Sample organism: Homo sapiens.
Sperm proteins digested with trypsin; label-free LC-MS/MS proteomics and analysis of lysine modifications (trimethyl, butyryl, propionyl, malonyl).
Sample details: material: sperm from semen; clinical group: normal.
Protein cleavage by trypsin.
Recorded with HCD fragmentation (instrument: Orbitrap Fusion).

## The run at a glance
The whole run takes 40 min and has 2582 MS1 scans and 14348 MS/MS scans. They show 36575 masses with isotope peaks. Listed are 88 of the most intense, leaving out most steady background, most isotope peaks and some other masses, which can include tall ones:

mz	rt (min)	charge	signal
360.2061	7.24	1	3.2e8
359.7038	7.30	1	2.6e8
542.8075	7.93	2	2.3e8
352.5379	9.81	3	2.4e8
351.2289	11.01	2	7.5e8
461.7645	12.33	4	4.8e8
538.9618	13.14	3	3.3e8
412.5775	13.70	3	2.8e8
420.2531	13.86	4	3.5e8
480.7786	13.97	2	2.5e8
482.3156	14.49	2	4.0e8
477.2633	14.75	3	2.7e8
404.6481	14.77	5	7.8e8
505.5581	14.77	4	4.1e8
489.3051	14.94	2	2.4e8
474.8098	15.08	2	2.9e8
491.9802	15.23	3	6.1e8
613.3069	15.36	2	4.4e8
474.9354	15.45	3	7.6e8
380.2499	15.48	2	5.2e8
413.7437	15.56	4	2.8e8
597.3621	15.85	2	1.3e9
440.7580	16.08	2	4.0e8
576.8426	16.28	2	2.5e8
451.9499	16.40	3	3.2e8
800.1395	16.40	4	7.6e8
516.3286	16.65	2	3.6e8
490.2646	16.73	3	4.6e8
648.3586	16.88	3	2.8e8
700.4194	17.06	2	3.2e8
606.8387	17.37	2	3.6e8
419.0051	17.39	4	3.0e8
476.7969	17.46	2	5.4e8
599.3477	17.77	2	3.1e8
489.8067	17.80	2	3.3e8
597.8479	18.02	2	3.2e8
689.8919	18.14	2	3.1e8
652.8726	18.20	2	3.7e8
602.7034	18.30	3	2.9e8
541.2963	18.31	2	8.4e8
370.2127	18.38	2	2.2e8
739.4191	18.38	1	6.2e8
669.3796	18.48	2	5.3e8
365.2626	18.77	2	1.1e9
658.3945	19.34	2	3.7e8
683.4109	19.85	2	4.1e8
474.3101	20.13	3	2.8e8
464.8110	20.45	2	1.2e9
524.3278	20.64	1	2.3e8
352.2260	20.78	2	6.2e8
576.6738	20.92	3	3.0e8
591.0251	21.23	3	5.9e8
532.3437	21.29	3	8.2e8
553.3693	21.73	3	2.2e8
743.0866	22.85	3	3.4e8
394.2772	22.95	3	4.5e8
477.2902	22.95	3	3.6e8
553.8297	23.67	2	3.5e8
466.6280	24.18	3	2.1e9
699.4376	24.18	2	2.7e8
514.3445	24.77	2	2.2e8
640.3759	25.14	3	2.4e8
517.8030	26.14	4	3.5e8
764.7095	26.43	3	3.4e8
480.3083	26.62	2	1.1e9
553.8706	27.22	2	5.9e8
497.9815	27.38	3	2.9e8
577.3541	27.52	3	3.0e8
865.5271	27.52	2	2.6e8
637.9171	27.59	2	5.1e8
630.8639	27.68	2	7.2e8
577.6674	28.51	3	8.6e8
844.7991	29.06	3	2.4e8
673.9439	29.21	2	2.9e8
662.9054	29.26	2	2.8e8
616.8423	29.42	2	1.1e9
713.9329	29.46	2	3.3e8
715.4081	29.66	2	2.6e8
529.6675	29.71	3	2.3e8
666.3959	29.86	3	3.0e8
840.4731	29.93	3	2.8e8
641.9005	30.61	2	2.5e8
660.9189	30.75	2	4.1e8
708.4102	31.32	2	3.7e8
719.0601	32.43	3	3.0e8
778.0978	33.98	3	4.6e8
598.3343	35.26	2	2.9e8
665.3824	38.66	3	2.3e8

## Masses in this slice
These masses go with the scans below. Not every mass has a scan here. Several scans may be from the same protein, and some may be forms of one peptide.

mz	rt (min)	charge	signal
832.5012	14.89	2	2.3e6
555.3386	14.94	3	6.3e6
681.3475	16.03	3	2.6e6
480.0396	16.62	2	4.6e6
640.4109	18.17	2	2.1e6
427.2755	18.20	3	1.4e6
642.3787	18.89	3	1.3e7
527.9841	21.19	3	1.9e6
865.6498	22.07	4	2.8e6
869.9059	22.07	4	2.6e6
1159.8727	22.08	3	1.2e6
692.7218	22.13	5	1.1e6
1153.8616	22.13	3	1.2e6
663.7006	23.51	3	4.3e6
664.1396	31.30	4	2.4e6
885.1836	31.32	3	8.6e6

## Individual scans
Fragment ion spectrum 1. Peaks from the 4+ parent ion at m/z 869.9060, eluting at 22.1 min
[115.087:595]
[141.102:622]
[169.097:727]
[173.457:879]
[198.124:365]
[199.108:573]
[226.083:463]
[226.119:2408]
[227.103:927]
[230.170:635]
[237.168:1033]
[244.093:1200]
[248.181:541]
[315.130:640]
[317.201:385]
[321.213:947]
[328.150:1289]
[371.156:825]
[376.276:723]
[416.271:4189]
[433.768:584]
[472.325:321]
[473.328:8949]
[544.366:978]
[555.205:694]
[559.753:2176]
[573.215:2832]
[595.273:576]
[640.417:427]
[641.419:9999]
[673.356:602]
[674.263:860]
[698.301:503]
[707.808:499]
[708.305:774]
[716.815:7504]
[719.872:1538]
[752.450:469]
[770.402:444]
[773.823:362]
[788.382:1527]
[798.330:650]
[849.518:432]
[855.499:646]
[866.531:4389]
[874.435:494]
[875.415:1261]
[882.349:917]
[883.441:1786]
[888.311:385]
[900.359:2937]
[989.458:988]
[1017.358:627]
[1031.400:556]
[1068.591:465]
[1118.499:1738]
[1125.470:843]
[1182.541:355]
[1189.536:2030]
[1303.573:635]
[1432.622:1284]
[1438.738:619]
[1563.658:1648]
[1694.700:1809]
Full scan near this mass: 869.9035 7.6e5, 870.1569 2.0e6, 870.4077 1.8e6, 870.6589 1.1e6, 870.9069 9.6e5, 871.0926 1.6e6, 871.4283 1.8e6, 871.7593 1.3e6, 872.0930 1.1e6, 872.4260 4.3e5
Fragment assignments: y4 = 641.419 | y2 = 473.328 | y6 = 866.531 | b2 = 416.271 | internal PTGDSD = 573.215 | internal PQ = 226.119 | b9 = 1189.536 | y15++ = 883.441 | b8 = 1118.499 | b12 = 1563.658 | y12++ = 719.872 | b5 = 788.382 | internal PET = 328.150 | b11 = 1432.622 | b6 = 875.415 | internal NE = 244.093 | y2++ = 237.168 | b7 = 989.458 | y3 = 544.366 | y4++ = 321.213 | internal PE = 227.103 | internal PTGD = 371.156 | internal PA = 169.097 | y1 = 376.276 | internal NEA = 315.130 | tag ion = 230.170 | b10 = 1303.573 | internal PA-CO = 141.102 | y12 = 1438.738 | b4 = 673.356 | y6++ = 433.768 | internal TP = 199.108 | y15-H2O++ = 874.435 | y5-NH3 = 752.450 | y8 = 1068.591 | internal NE-H2O = 226.083 | y13++ = 770.402 | b1 = 317.201 | internal PQ-CO = 198.124
Proposed peptides: {"[+229.1629]-SVPC[+57.0215]DSNEANEMM[+15.9949]PETPTGDSDPQPAPK[+229.1629] at M+1": "80%", "[+229.1629]-SVPC[+57.0215]DSNEANEM[+15.9949]MPETPTGDSDPQPAPK[+229.1629] at M+1": "5%"}
Same sequence; the site is what is uncertain.

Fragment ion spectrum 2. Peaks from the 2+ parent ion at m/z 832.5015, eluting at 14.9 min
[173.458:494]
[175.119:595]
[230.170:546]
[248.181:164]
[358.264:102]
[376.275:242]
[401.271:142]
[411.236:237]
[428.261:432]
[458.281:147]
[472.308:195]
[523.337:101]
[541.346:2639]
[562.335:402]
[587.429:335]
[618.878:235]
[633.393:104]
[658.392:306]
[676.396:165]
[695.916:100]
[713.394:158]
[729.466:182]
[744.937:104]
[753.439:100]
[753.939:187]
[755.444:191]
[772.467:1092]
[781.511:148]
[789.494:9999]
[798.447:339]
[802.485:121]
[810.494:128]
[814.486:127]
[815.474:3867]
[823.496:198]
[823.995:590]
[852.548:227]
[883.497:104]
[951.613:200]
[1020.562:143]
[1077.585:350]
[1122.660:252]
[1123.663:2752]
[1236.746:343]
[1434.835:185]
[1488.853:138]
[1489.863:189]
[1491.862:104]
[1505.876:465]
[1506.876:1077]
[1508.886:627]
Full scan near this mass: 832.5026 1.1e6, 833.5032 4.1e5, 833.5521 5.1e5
Fragment assignments: b7 = 1123.663 | y5 = 541.346 | y1 = 175.119 | precursor-NH3++ = 823.995 | tag ion = 230.170 | y4 = 428.261 | b7++ = 562.335 | y11 = 1077.585 | b8 = 1236.746 | b1 = 587.429 | b9-H2O++ = 658.392 | y4-NH3 = 411.236 | b8++ = 618.878 | b4 = 852.548 | b5 = 951.613 | precursor-H2O++ = 823.496 | y7 = 713.394 | b3 = 781.511 | y10 = 1020.562 | y9 = 883.497 | b10++ = 695.916
Proposed peptides: {"[+229.1629]-K[+229.1629]GHAVGDIPGVR": "99%"}

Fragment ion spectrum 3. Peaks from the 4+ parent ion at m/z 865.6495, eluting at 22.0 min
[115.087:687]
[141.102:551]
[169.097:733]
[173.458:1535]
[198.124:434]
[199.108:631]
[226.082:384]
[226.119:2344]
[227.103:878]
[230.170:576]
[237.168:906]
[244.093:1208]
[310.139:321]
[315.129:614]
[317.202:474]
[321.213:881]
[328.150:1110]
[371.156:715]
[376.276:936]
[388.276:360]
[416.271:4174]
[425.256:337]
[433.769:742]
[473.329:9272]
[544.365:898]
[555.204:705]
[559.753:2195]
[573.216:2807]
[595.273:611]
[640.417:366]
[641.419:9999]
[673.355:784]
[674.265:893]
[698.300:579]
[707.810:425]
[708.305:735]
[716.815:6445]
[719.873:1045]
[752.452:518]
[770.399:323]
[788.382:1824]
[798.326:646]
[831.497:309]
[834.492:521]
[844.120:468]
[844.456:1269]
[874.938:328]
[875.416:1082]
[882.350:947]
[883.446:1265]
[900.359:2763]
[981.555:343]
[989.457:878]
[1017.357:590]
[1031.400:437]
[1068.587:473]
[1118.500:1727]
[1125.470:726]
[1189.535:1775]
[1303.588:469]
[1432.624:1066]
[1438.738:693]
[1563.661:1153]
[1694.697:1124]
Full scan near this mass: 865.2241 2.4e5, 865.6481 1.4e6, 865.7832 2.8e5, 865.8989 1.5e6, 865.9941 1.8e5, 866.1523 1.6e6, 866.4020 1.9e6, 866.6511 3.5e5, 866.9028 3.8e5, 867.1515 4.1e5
Fragment assignments: y4 = 641.419 | y2 = 473.329 | b2 = 416.271 | internal PTGDSD = 573.216 | internal PQ = 226.119 | b5 = 788.382 | b9 = 1189.535 | b8 = 1118.500 | y15++ = 883.446 | internal NE = 244.093 | b12 = 1563.661 | b13 = 1694.697 | internal PET = 328.150 | b6 = 875.416 | b11 = 1432.624 | y12++ = 719.873 | y1 = 376.276 | y2++ = 237.168 | y3 = 544.365 | y4++ = 321.213 | internal PE = 227.103 | b7 = 989.457 | b4 = 673.355 | y6++ = 433.769 | internal PA = 169.097 | internal PTGD = 371.156 | y12 = 1438.738 | internal TP = 199.108 | internal NEA = 315.129 | tag ion = 230.170 | internal PA-CO = 141.102 | y5-NH3 = 752.452 | b1 = 317.202 | y8 = 1068.587 | b10 = 1303.588 | internal PQ-CO = 198.124 | internal NE-H2O = 226.082 | a2 = 388.276 | y7 = 981.555 | y6-NH3++ = 425.256 | y15-NH3++ = 874.938 | y13++ = 770.399 | internal PET-H2O = 310.139
Proposed peptides: {"[+229.1629]-SVPC[+57.0215]DSNEANEMMPETPTGDSDPQPAPK[+229.1629]": "99%"}

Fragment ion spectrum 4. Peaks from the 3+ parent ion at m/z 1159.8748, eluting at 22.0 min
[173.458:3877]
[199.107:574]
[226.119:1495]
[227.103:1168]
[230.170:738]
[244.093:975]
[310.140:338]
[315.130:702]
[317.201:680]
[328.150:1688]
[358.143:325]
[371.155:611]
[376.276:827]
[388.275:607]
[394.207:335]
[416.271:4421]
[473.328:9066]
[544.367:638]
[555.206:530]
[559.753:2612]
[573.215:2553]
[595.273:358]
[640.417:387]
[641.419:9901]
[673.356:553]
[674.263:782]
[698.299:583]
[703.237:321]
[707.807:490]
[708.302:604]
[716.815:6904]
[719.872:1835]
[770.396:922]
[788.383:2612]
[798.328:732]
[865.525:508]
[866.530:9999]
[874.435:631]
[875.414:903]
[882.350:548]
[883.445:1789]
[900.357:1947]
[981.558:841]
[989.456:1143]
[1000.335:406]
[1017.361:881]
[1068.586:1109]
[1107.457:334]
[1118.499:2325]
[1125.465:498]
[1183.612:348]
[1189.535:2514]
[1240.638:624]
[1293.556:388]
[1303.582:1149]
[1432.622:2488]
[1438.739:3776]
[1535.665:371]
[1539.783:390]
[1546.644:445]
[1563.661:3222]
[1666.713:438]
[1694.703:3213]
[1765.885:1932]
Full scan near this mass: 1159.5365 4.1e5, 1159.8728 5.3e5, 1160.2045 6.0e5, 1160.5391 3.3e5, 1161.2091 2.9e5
Fragment assignments: y6 = 866.530 | y4 = 641.419 | y2 = 473.328 | b2 = 416.271 | y12 = 1438.739 | b12 = 1563.661 | b5 = 788.383 | internal PTGDSD = 573.215 | b9 = 1189.535 | b11 = 1432.622 | b8 = 1118.499 | y15 = 1765.885 | y12++ = 719.872 | y15++ = 883.445 | internal PET = 328.150 | internal PQ = 226.119 | internal PE = 227.103 | b10 = 1303.582 | b7 = 989.456 | y8 = 1068.586 | internal NE = 244.093 | y13++ = 770.396 | b6 = 875.414 | y7 = 981.558 | y1 = 376.276 | tag ion = 230.170 | internal NEA = 315.130 | b1 = 317.201 | y3 = 544.367 | y15-H2O++ = 874.435 | y10 = 1240.638 | internal PTGD = 371.155 | a2 = 388.275 | internal TP = 199.107 | b4 = 673.356 | b12-NH3 = 1546.644 | y13 = 1539.783 | a12 = 1535.665 | y9 = 1183.612 | internal PET-H2O = 310.140 | internal PQPA = 394.207 | internal PC[+57.0215]DSNE = 703.237
Proposed peptides: {"[+229.1629]-SVPC[+57.0215]DSNEANEMM[+15.9949]PETPTGDSDPQPAPK[+229.1629] at M+2": "85%", "something unlisted": "15%"}

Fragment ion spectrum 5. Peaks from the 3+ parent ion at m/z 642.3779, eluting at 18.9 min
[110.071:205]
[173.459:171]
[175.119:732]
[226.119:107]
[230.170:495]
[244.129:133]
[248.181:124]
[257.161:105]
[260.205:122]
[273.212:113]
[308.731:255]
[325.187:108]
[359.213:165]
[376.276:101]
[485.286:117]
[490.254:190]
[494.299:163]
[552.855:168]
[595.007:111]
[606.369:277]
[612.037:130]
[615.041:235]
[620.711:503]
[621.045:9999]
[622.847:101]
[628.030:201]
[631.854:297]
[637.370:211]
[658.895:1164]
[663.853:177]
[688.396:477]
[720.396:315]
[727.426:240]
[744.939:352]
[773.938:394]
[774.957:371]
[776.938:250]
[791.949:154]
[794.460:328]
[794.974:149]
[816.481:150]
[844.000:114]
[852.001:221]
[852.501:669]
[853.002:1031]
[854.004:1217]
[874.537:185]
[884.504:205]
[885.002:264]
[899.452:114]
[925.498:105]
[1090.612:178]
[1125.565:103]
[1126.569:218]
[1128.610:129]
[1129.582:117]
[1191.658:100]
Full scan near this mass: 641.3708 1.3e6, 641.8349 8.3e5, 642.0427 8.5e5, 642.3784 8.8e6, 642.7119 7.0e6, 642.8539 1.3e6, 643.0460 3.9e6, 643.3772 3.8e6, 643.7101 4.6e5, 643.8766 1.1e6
Fragment assignments: precursor-CH4SO+++ = 621.045 | y1 = 175.119 | tag ion = 230.170 | y12++ = 774.957 | b9++ = 720.396 | b10++ = 776.938 | y8 = 874.537 | y10 = 1090.612 | b8++ = 663.853 | y2-NH3 = 257.161 | y11 = 1191.658
Proposed peptides: {"[+229.1629]-M[+15.9949]K[+229.1629]TSESSTILVVR": "90%"}

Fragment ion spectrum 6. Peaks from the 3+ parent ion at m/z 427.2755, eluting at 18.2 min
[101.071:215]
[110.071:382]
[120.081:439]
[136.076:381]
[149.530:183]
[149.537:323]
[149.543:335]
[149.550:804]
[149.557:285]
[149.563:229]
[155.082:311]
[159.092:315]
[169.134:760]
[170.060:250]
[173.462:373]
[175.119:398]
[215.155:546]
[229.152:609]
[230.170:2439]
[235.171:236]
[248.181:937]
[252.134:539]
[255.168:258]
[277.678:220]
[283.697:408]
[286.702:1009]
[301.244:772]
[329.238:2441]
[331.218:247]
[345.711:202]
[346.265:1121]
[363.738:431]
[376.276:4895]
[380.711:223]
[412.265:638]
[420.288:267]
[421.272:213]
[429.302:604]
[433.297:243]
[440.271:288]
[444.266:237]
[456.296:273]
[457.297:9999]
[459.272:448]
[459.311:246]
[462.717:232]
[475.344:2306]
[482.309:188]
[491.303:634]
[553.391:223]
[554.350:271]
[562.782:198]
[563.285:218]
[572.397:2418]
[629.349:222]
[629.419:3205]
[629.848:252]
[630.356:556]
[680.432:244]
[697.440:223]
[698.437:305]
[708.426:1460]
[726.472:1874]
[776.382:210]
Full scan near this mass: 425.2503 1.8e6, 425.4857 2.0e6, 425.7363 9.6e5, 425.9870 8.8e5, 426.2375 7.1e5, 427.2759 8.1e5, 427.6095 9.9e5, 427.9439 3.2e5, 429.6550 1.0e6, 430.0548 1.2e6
Fragment assignments: b2 = 457.297 | y1 = 376.276 | y4 = 629.419 | b1 = 329.238 | tag ion = 230.170 | y3 = 572.397 | y2 = 475.344 | y5 = 726.472 | b5 = 708.426 | y3++ = 286.702 | a1 = 301.244 | y6++ = 412.265 | a2 = 429.302 | internal PPG = 252.134 | y5++ = 363.738 | internal PG = 155.082 | b2-NH3 = 440.271 | b3 = 554.350 | a5 = 680.432 | Q immonium = 101.071 | precursor-H2O+++ = 421.272
Proposed peptides: {"[+229.1629]-VQPPGPVK[+229.1629]": "99%"}

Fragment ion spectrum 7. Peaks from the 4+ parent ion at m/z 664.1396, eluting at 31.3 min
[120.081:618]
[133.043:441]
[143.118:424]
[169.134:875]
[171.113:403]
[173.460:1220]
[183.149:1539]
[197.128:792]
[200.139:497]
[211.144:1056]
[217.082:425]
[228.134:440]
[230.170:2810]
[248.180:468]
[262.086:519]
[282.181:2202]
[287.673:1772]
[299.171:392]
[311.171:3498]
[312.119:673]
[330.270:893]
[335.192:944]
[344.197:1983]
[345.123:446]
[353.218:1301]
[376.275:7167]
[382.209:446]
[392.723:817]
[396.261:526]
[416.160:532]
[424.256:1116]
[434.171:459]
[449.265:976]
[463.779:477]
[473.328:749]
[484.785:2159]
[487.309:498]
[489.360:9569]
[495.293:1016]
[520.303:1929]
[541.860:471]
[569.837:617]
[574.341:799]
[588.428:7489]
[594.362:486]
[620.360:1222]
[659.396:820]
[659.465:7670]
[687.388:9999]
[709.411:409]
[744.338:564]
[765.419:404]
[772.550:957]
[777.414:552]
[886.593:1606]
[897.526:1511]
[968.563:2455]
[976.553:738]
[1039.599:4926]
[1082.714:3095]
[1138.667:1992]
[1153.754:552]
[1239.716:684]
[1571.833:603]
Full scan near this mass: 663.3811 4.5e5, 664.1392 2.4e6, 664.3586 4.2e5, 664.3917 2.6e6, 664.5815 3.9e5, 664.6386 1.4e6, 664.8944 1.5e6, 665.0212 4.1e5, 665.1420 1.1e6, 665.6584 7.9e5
Fragment assignments: b4 = 687.388 | y2 = 489.360 | y4 = 659.465 | y3 = 588.428 | y1 = 376.275 | b8 = 1039.599 | internal PVN = 311.171 | y8 = 1082.714 | tag ion = 230.170 | b7 = 968.563 | internal PLA = 282.181 | b7++ = 484.785 | b9 = 1138.667 | b4++ = 344.197 | b8++ = 520.303 | y6 = 886.593 | internal PL-CO = 183.149 | b6 = 897.526 | internal PLAA = 353.218 | b10++ = 620.360 | internal PVNI = 424.256 | internal PL = 211.144 | internal PVNIA = 495.293 | b6++ = 449.265 | y5 = 772.550 | b4-H2O++ = 335.192 | internal PV-CO = 169.134 | a4 = 659.396 | b5++ = 392.723 | internal SEK[+229.1629] = 574.341 | internal PV = 197.128 | b10 = 1239.716 | b3-H2O = 312.119 | b9++ = 569.837 | b13 = 1571.833 | b13-H2O++ = 777.414 | y9 = 1153.754 | internal TC[+57.0215] = 262.086 | internal EK[+229.1629] = 487.309 | internal NI-CO = 200.139 | internal PVNIAV = 594.362 | y8++ = 541.860 | internal TC[+57.0215]TA = 434.171 | internal APVN = 382.209 | C(cam) immonium = 133.043 | internal NI = 228.134 | internal SE = 217.082 | internal AV-CO = 143.118 | internal AV = 171.113 | internal NIA = 299.171
Proposed peptides: {"[+42.0106]-ASEK[+229.1629]PLAAVTC[+57.0215]TAPVNIAVIK[+229.1629]": "99%"}

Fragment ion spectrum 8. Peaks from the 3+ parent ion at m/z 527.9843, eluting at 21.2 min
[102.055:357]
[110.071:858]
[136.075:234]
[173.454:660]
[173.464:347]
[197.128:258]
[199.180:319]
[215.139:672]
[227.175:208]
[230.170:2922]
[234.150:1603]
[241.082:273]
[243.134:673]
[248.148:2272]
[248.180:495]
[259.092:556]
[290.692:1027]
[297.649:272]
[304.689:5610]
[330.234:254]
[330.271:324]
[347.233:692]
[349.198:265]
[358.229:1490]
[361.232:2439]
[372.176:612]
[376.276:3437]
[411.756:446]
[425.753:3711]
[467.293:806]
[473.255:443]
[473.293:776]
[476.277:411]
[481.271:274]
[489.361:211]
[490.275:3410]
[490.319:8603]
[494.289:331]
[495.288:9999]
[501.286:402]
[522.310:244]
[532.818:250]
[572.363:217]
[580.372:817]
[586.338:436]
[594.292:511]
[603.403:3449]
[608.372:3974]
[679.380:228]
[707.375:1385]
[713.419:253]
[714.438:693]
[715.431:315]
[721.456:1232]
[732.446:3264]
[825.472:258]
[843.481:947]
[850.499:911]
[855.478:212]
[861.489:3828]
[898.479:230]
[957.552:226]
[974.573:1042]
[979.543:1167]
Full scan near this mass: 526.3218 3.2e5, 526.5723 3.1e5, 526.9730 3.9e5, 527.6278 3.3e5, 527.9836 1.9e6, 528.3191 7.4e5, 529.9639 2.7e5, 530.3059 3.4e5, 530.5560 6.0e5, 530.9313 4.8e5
Fragment assignments: b2 = 495.288 | y2 = 490.319 | b3++ = 304.689 | b3 = 608.372 | y5 = 861.489 | b5++ = 425.753 | y3 = 603.403 | y1 = 376.276 | b6++ = 490.275 | y4 = 732.446 | tag ion = 230.170 | b4++ = 361.232 | b2++ = 248.148 | b1 = 358.229 | b4 = 721.456 | b6 = 979.543 | y6 = 974.573 | y5-H2O = 843.481 | b5 = 850.499 | H immonium = 110.071 | a3 = 580.372 | a2 = 467.293 | y2-NH3 = 473.293 | y4-H2O = 714.438 | internal LE = 243.134 | internal LE-CO = 215.139 | internal LEE = 372.176 | internal EE = 259.092 | E immonium = 102.055 | internal LL-CO = 199.180 | b6-H2O++ = 481.271 | internal EE-H2O = 241.082 | a1 = 330.234 | precursor-NH3+++ = 522.310 | y6-NH3 = 957.552 | internal LL = 227.175
Proposed peptides: {"[+229.1629]-QHLLEEINK[+229.1629]": "99%"}

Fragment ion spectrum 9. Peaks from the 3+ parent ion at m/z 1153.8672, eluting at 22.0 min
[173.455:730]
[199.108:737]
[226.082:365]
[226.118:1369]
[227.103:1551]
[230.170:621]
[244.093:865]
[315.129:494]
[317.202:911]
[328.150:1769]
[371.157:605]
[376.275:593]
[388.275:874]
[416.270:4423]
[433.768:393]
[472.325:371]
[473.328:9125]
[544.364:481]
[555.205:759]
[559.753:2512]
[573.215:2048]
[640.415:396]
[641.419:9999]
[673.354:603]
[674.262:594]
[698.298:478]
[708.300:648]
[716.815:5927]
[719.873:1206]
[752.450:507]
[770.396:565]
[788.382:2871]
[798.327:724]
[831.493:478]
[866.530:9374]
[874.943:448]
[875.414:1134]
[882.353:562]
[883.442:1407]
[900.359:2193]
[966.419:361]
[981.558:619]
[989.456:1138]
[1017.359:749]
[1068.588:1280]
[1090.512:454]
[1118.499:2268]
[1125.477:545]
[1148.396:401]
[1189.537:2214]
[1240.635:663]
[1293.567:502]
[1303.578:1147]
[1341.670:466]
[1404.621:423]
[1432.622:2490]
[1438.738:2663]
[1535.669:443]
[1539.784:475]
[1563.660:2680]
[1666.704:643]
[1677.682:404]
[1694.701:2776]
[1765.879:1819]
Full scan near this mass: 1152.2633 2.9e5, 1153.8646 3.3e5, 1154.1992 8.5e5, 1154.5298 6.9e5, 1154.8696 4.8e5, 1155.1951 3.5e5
The same neutral mass as scan 3, in a different charge state and at about the same time. The peaks in common include that scan's y4, y6++, y7, y8, y12, y12++, y13++ and y15++.
Fragment assignments: y4 = 641.419 | y6 = 866.530 | y2 = 473.328 | b2 = 416.270 | b5 = 788.382 | b13 = 1694.701 | b12 = 1563.660 | y12 = 1438.738 | b11 = 1432.622 | b8 = 1118.499 | b9 = 1189.537 | internal PTGDSD = 573.215 | y15 = 1765.879 | internal PET = 328.150 | internal PE = 227.103 | y15++ = 883.442 | internal PQ = 226.118 | y8 = 1068.588 | y12++ = 719.873 | b10 = 1303.578 | b7 = 989.456 | b6 = 875.414 | b1 = 317.202 | a2 = 388.275 | internal NE = 244.093 | internal TP = 199.108 | y10 = 1240.635 | a13 = 1666.704 | tag ion = 230.170 | y7 = 981.558 | internal PTGD = 371.157 | b4 = 673.354 | y1 = 376.275 | y13++ = 770.396 | y5-NH3 = 752.450 | internal NEA = 315.129 | y3 = 544.364 | y13 = 1539.784 | a12 = 1535.669 | a11 = 1404.621 | b13-NH3 = 1677.682 | y6++ = 433.768 | internal NE-H2O = 226.082
Proposed peptides: {"[+229.1629]-SVPC[+57.0215]DSNEANEMMPETPTGDSDPQPAPK[+229.1629]": "99%"}

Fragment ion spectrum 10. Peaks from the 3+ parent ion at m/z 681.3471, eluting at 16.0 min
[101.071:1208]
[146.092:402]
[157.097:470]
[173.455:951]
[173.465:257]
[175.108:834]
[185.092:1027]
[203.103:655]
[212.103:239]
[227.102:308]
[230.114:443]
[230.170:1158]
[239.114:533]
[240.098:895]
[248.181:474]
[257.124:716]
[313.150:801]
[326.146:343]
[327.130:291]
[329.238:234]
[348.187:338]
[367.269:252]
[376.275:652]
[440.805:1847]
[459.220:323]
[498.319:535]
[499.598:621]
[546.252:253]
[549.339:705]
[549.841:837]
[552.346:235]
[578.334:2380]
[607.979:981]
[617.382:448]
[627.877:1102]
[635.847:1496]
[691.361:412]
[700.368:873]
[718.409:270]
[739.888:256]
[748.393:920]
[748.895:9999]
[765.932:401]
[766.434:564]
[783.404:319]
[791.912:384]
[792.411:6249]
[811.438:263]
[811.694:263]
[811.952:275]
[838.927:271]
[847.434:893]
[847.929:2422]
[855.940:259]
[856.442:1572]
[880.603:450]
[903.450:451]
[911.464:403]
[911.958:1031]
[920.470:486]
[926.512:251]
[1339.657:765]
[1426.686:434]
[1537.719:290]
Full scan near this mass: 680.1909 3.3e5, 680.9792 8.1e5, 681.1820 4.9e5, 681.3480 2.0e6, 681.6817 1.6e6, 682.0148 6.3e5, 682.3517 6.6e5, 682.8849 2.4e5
Fragment assignments: y8++ = 748.895 | y9++ = 792.411 | y10-NH3++ = 847.929 | y5++ = 578.334 | y3++ = 440.805 | y10++ = 856.442 | y6++ = 635.847 | Q immonium = 101.071 | tag ion = 230.170 | y11-NH3++ = 911.958 | b2-H2O = 185.092 | y10-H2O++ = 847.434 | y7++ = 700.368 | a2 = 175.108 | b3-H2O = 313.150 | internal QQ = 257.124 | b2 = 203.103 | y1 = 376.275 | y4++ = 498.319 | y11++ = 920.470 | y3 = 880.603 | internal TQ = 230.114 | y7-H2O++ = 691.361 | y11-H2O++ = 911.464 | b4 = 459.220 | y9-H2O++ = 783.404 | internal PE = 227.102 | y8-H2O++ = 739.888 | b5 = 546.252 | y2++ = 367.269 | internal TQ-H2O = 212.103
Proposed peptides: {"TTQQSPEDC[+57.0215]DFK[+229.1629]K[+229.1629]": "99%"}

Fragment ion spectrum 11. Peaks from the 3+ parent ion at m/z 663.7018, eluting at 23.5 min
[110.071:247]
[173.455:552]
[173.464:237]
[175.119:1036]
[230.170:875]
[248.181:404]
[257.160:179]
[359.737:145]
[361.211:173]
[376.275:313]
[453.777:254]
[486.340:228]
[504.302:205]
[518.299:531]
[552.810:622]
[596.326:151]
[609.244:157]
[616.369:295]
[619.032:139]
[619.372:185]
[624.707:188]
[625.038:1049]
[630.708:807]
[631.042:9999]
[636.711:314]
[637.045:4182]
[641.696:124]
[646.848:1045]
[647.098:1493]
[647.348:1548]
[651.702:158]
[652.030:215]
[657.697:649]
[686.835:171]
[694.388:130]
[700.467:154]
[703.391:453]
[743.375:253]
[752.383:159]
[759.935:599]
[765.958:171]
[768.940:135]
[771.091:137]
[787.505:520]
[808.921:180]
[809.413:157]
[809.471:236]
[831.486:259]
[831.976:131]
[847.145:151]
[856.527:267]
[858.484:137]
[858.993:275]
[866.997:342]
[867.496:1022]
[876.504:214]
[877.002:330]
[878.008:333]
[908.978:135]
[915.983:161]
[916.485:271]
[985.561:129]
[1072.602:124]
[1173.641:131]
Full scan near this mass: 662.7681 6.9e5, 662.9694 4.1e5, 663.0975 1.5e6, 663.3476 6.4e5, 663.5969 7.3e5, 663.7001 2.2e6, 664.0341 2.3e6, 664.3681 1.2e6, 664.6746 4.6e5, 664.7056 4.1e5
Fragment assignments: nothing assigned
Proposed peptides: not identified

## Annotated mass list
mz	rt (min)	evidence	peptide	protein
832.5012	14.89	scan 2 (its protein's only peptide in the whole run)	[+229.1629]-K[+229.1629]GHAVGDIPGVR	RPS23 (rests on one peptide)
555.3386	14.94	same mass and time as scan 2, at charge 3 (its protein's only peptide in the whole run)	[+229.1629]-K[+229.1629]GHAVGDIPGVR	RPS23 (rests on one peptide)
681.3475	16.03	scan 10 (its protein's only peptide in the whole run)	TTQQSPEDC[+57.0215]DFK[+229.1629]K[+229.1629]	CAMP (rests on one peptide)
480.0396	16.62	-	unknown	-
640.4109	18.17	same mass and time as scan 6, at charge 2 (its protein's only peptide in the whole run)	[+229.1629]-VQPPGPVK[+229.1629]	NUDCD3 (rests on one peptide)
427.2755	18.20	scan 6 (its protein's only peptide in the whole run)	[+229.1629]-VQPPGPVK[+229.1629]	NUDCD3 (rests on one peptide)
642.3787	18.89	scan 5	[+229.1629]-M[+15.9949]K[+229.1629]TSESSTILVVR	SPANXA1 (or a close relative)
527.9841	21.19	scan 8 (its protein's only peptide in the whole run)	[+229.1629]-QHLLEEINK[+229.1629]	SPATA45 (rests on one peptide)
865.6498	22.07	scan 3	[+229.1629]-SVPC[+57.0215]DSNEANEMMPETPTGDSDPQPAPK[+229.1629]	SPANXA1
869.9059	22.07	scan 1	[+229.1629]-SVPC[+57.0215]DSNEANEMM[+15.9949]PETPTGDSDPQPAPK[+229.1629] at M+1 (site uncertain)	SPANXA1
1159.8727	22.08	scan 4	[+229.1629]-SVPC[+57.0215]DSNEANEMM[+15.9949]PETPTGDSDPQPAPK[+229.1629] at M+2	SPANXA1
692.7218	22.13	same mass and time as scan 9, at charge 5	[+229.1629]-SVPC[+57.0215]DSNEANEMMPETPTGDSDPQPAPK[+229.1629]	SPANXA1
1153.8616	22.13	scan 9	[+229.1629]-SVPC[+57.0215]DSNEANEMMPETPTGDSDPQPAPK[+229.1629]	SPANXA1
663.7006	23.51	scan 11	unknown	-
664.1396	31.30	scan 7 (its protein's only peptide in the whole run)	[+42.0106]-ASEK[+229.1629]PLAAVTC[+57.0215]TAPVNIAVIK[+229.1629]	MVD (rests on one peptide)
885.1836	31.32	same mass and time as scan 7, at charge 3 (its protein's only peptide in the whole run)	[+42.0106]-ASEK[+229.1629]PLAAVTC[+57.0215]TAPVNIAVIK[+229.1629]	MVD (rests on one peptide)

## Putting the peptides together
- Scans 1, 3, 4, 5 and 9: 2 peptides of Sperm protein associated with the nucleus on the X chromosome A (SPANXA1, Q9NS26). These scans cover residues 13-40 and 42-54 of its 97 residues. 1 of the peptides could also come from a close relative.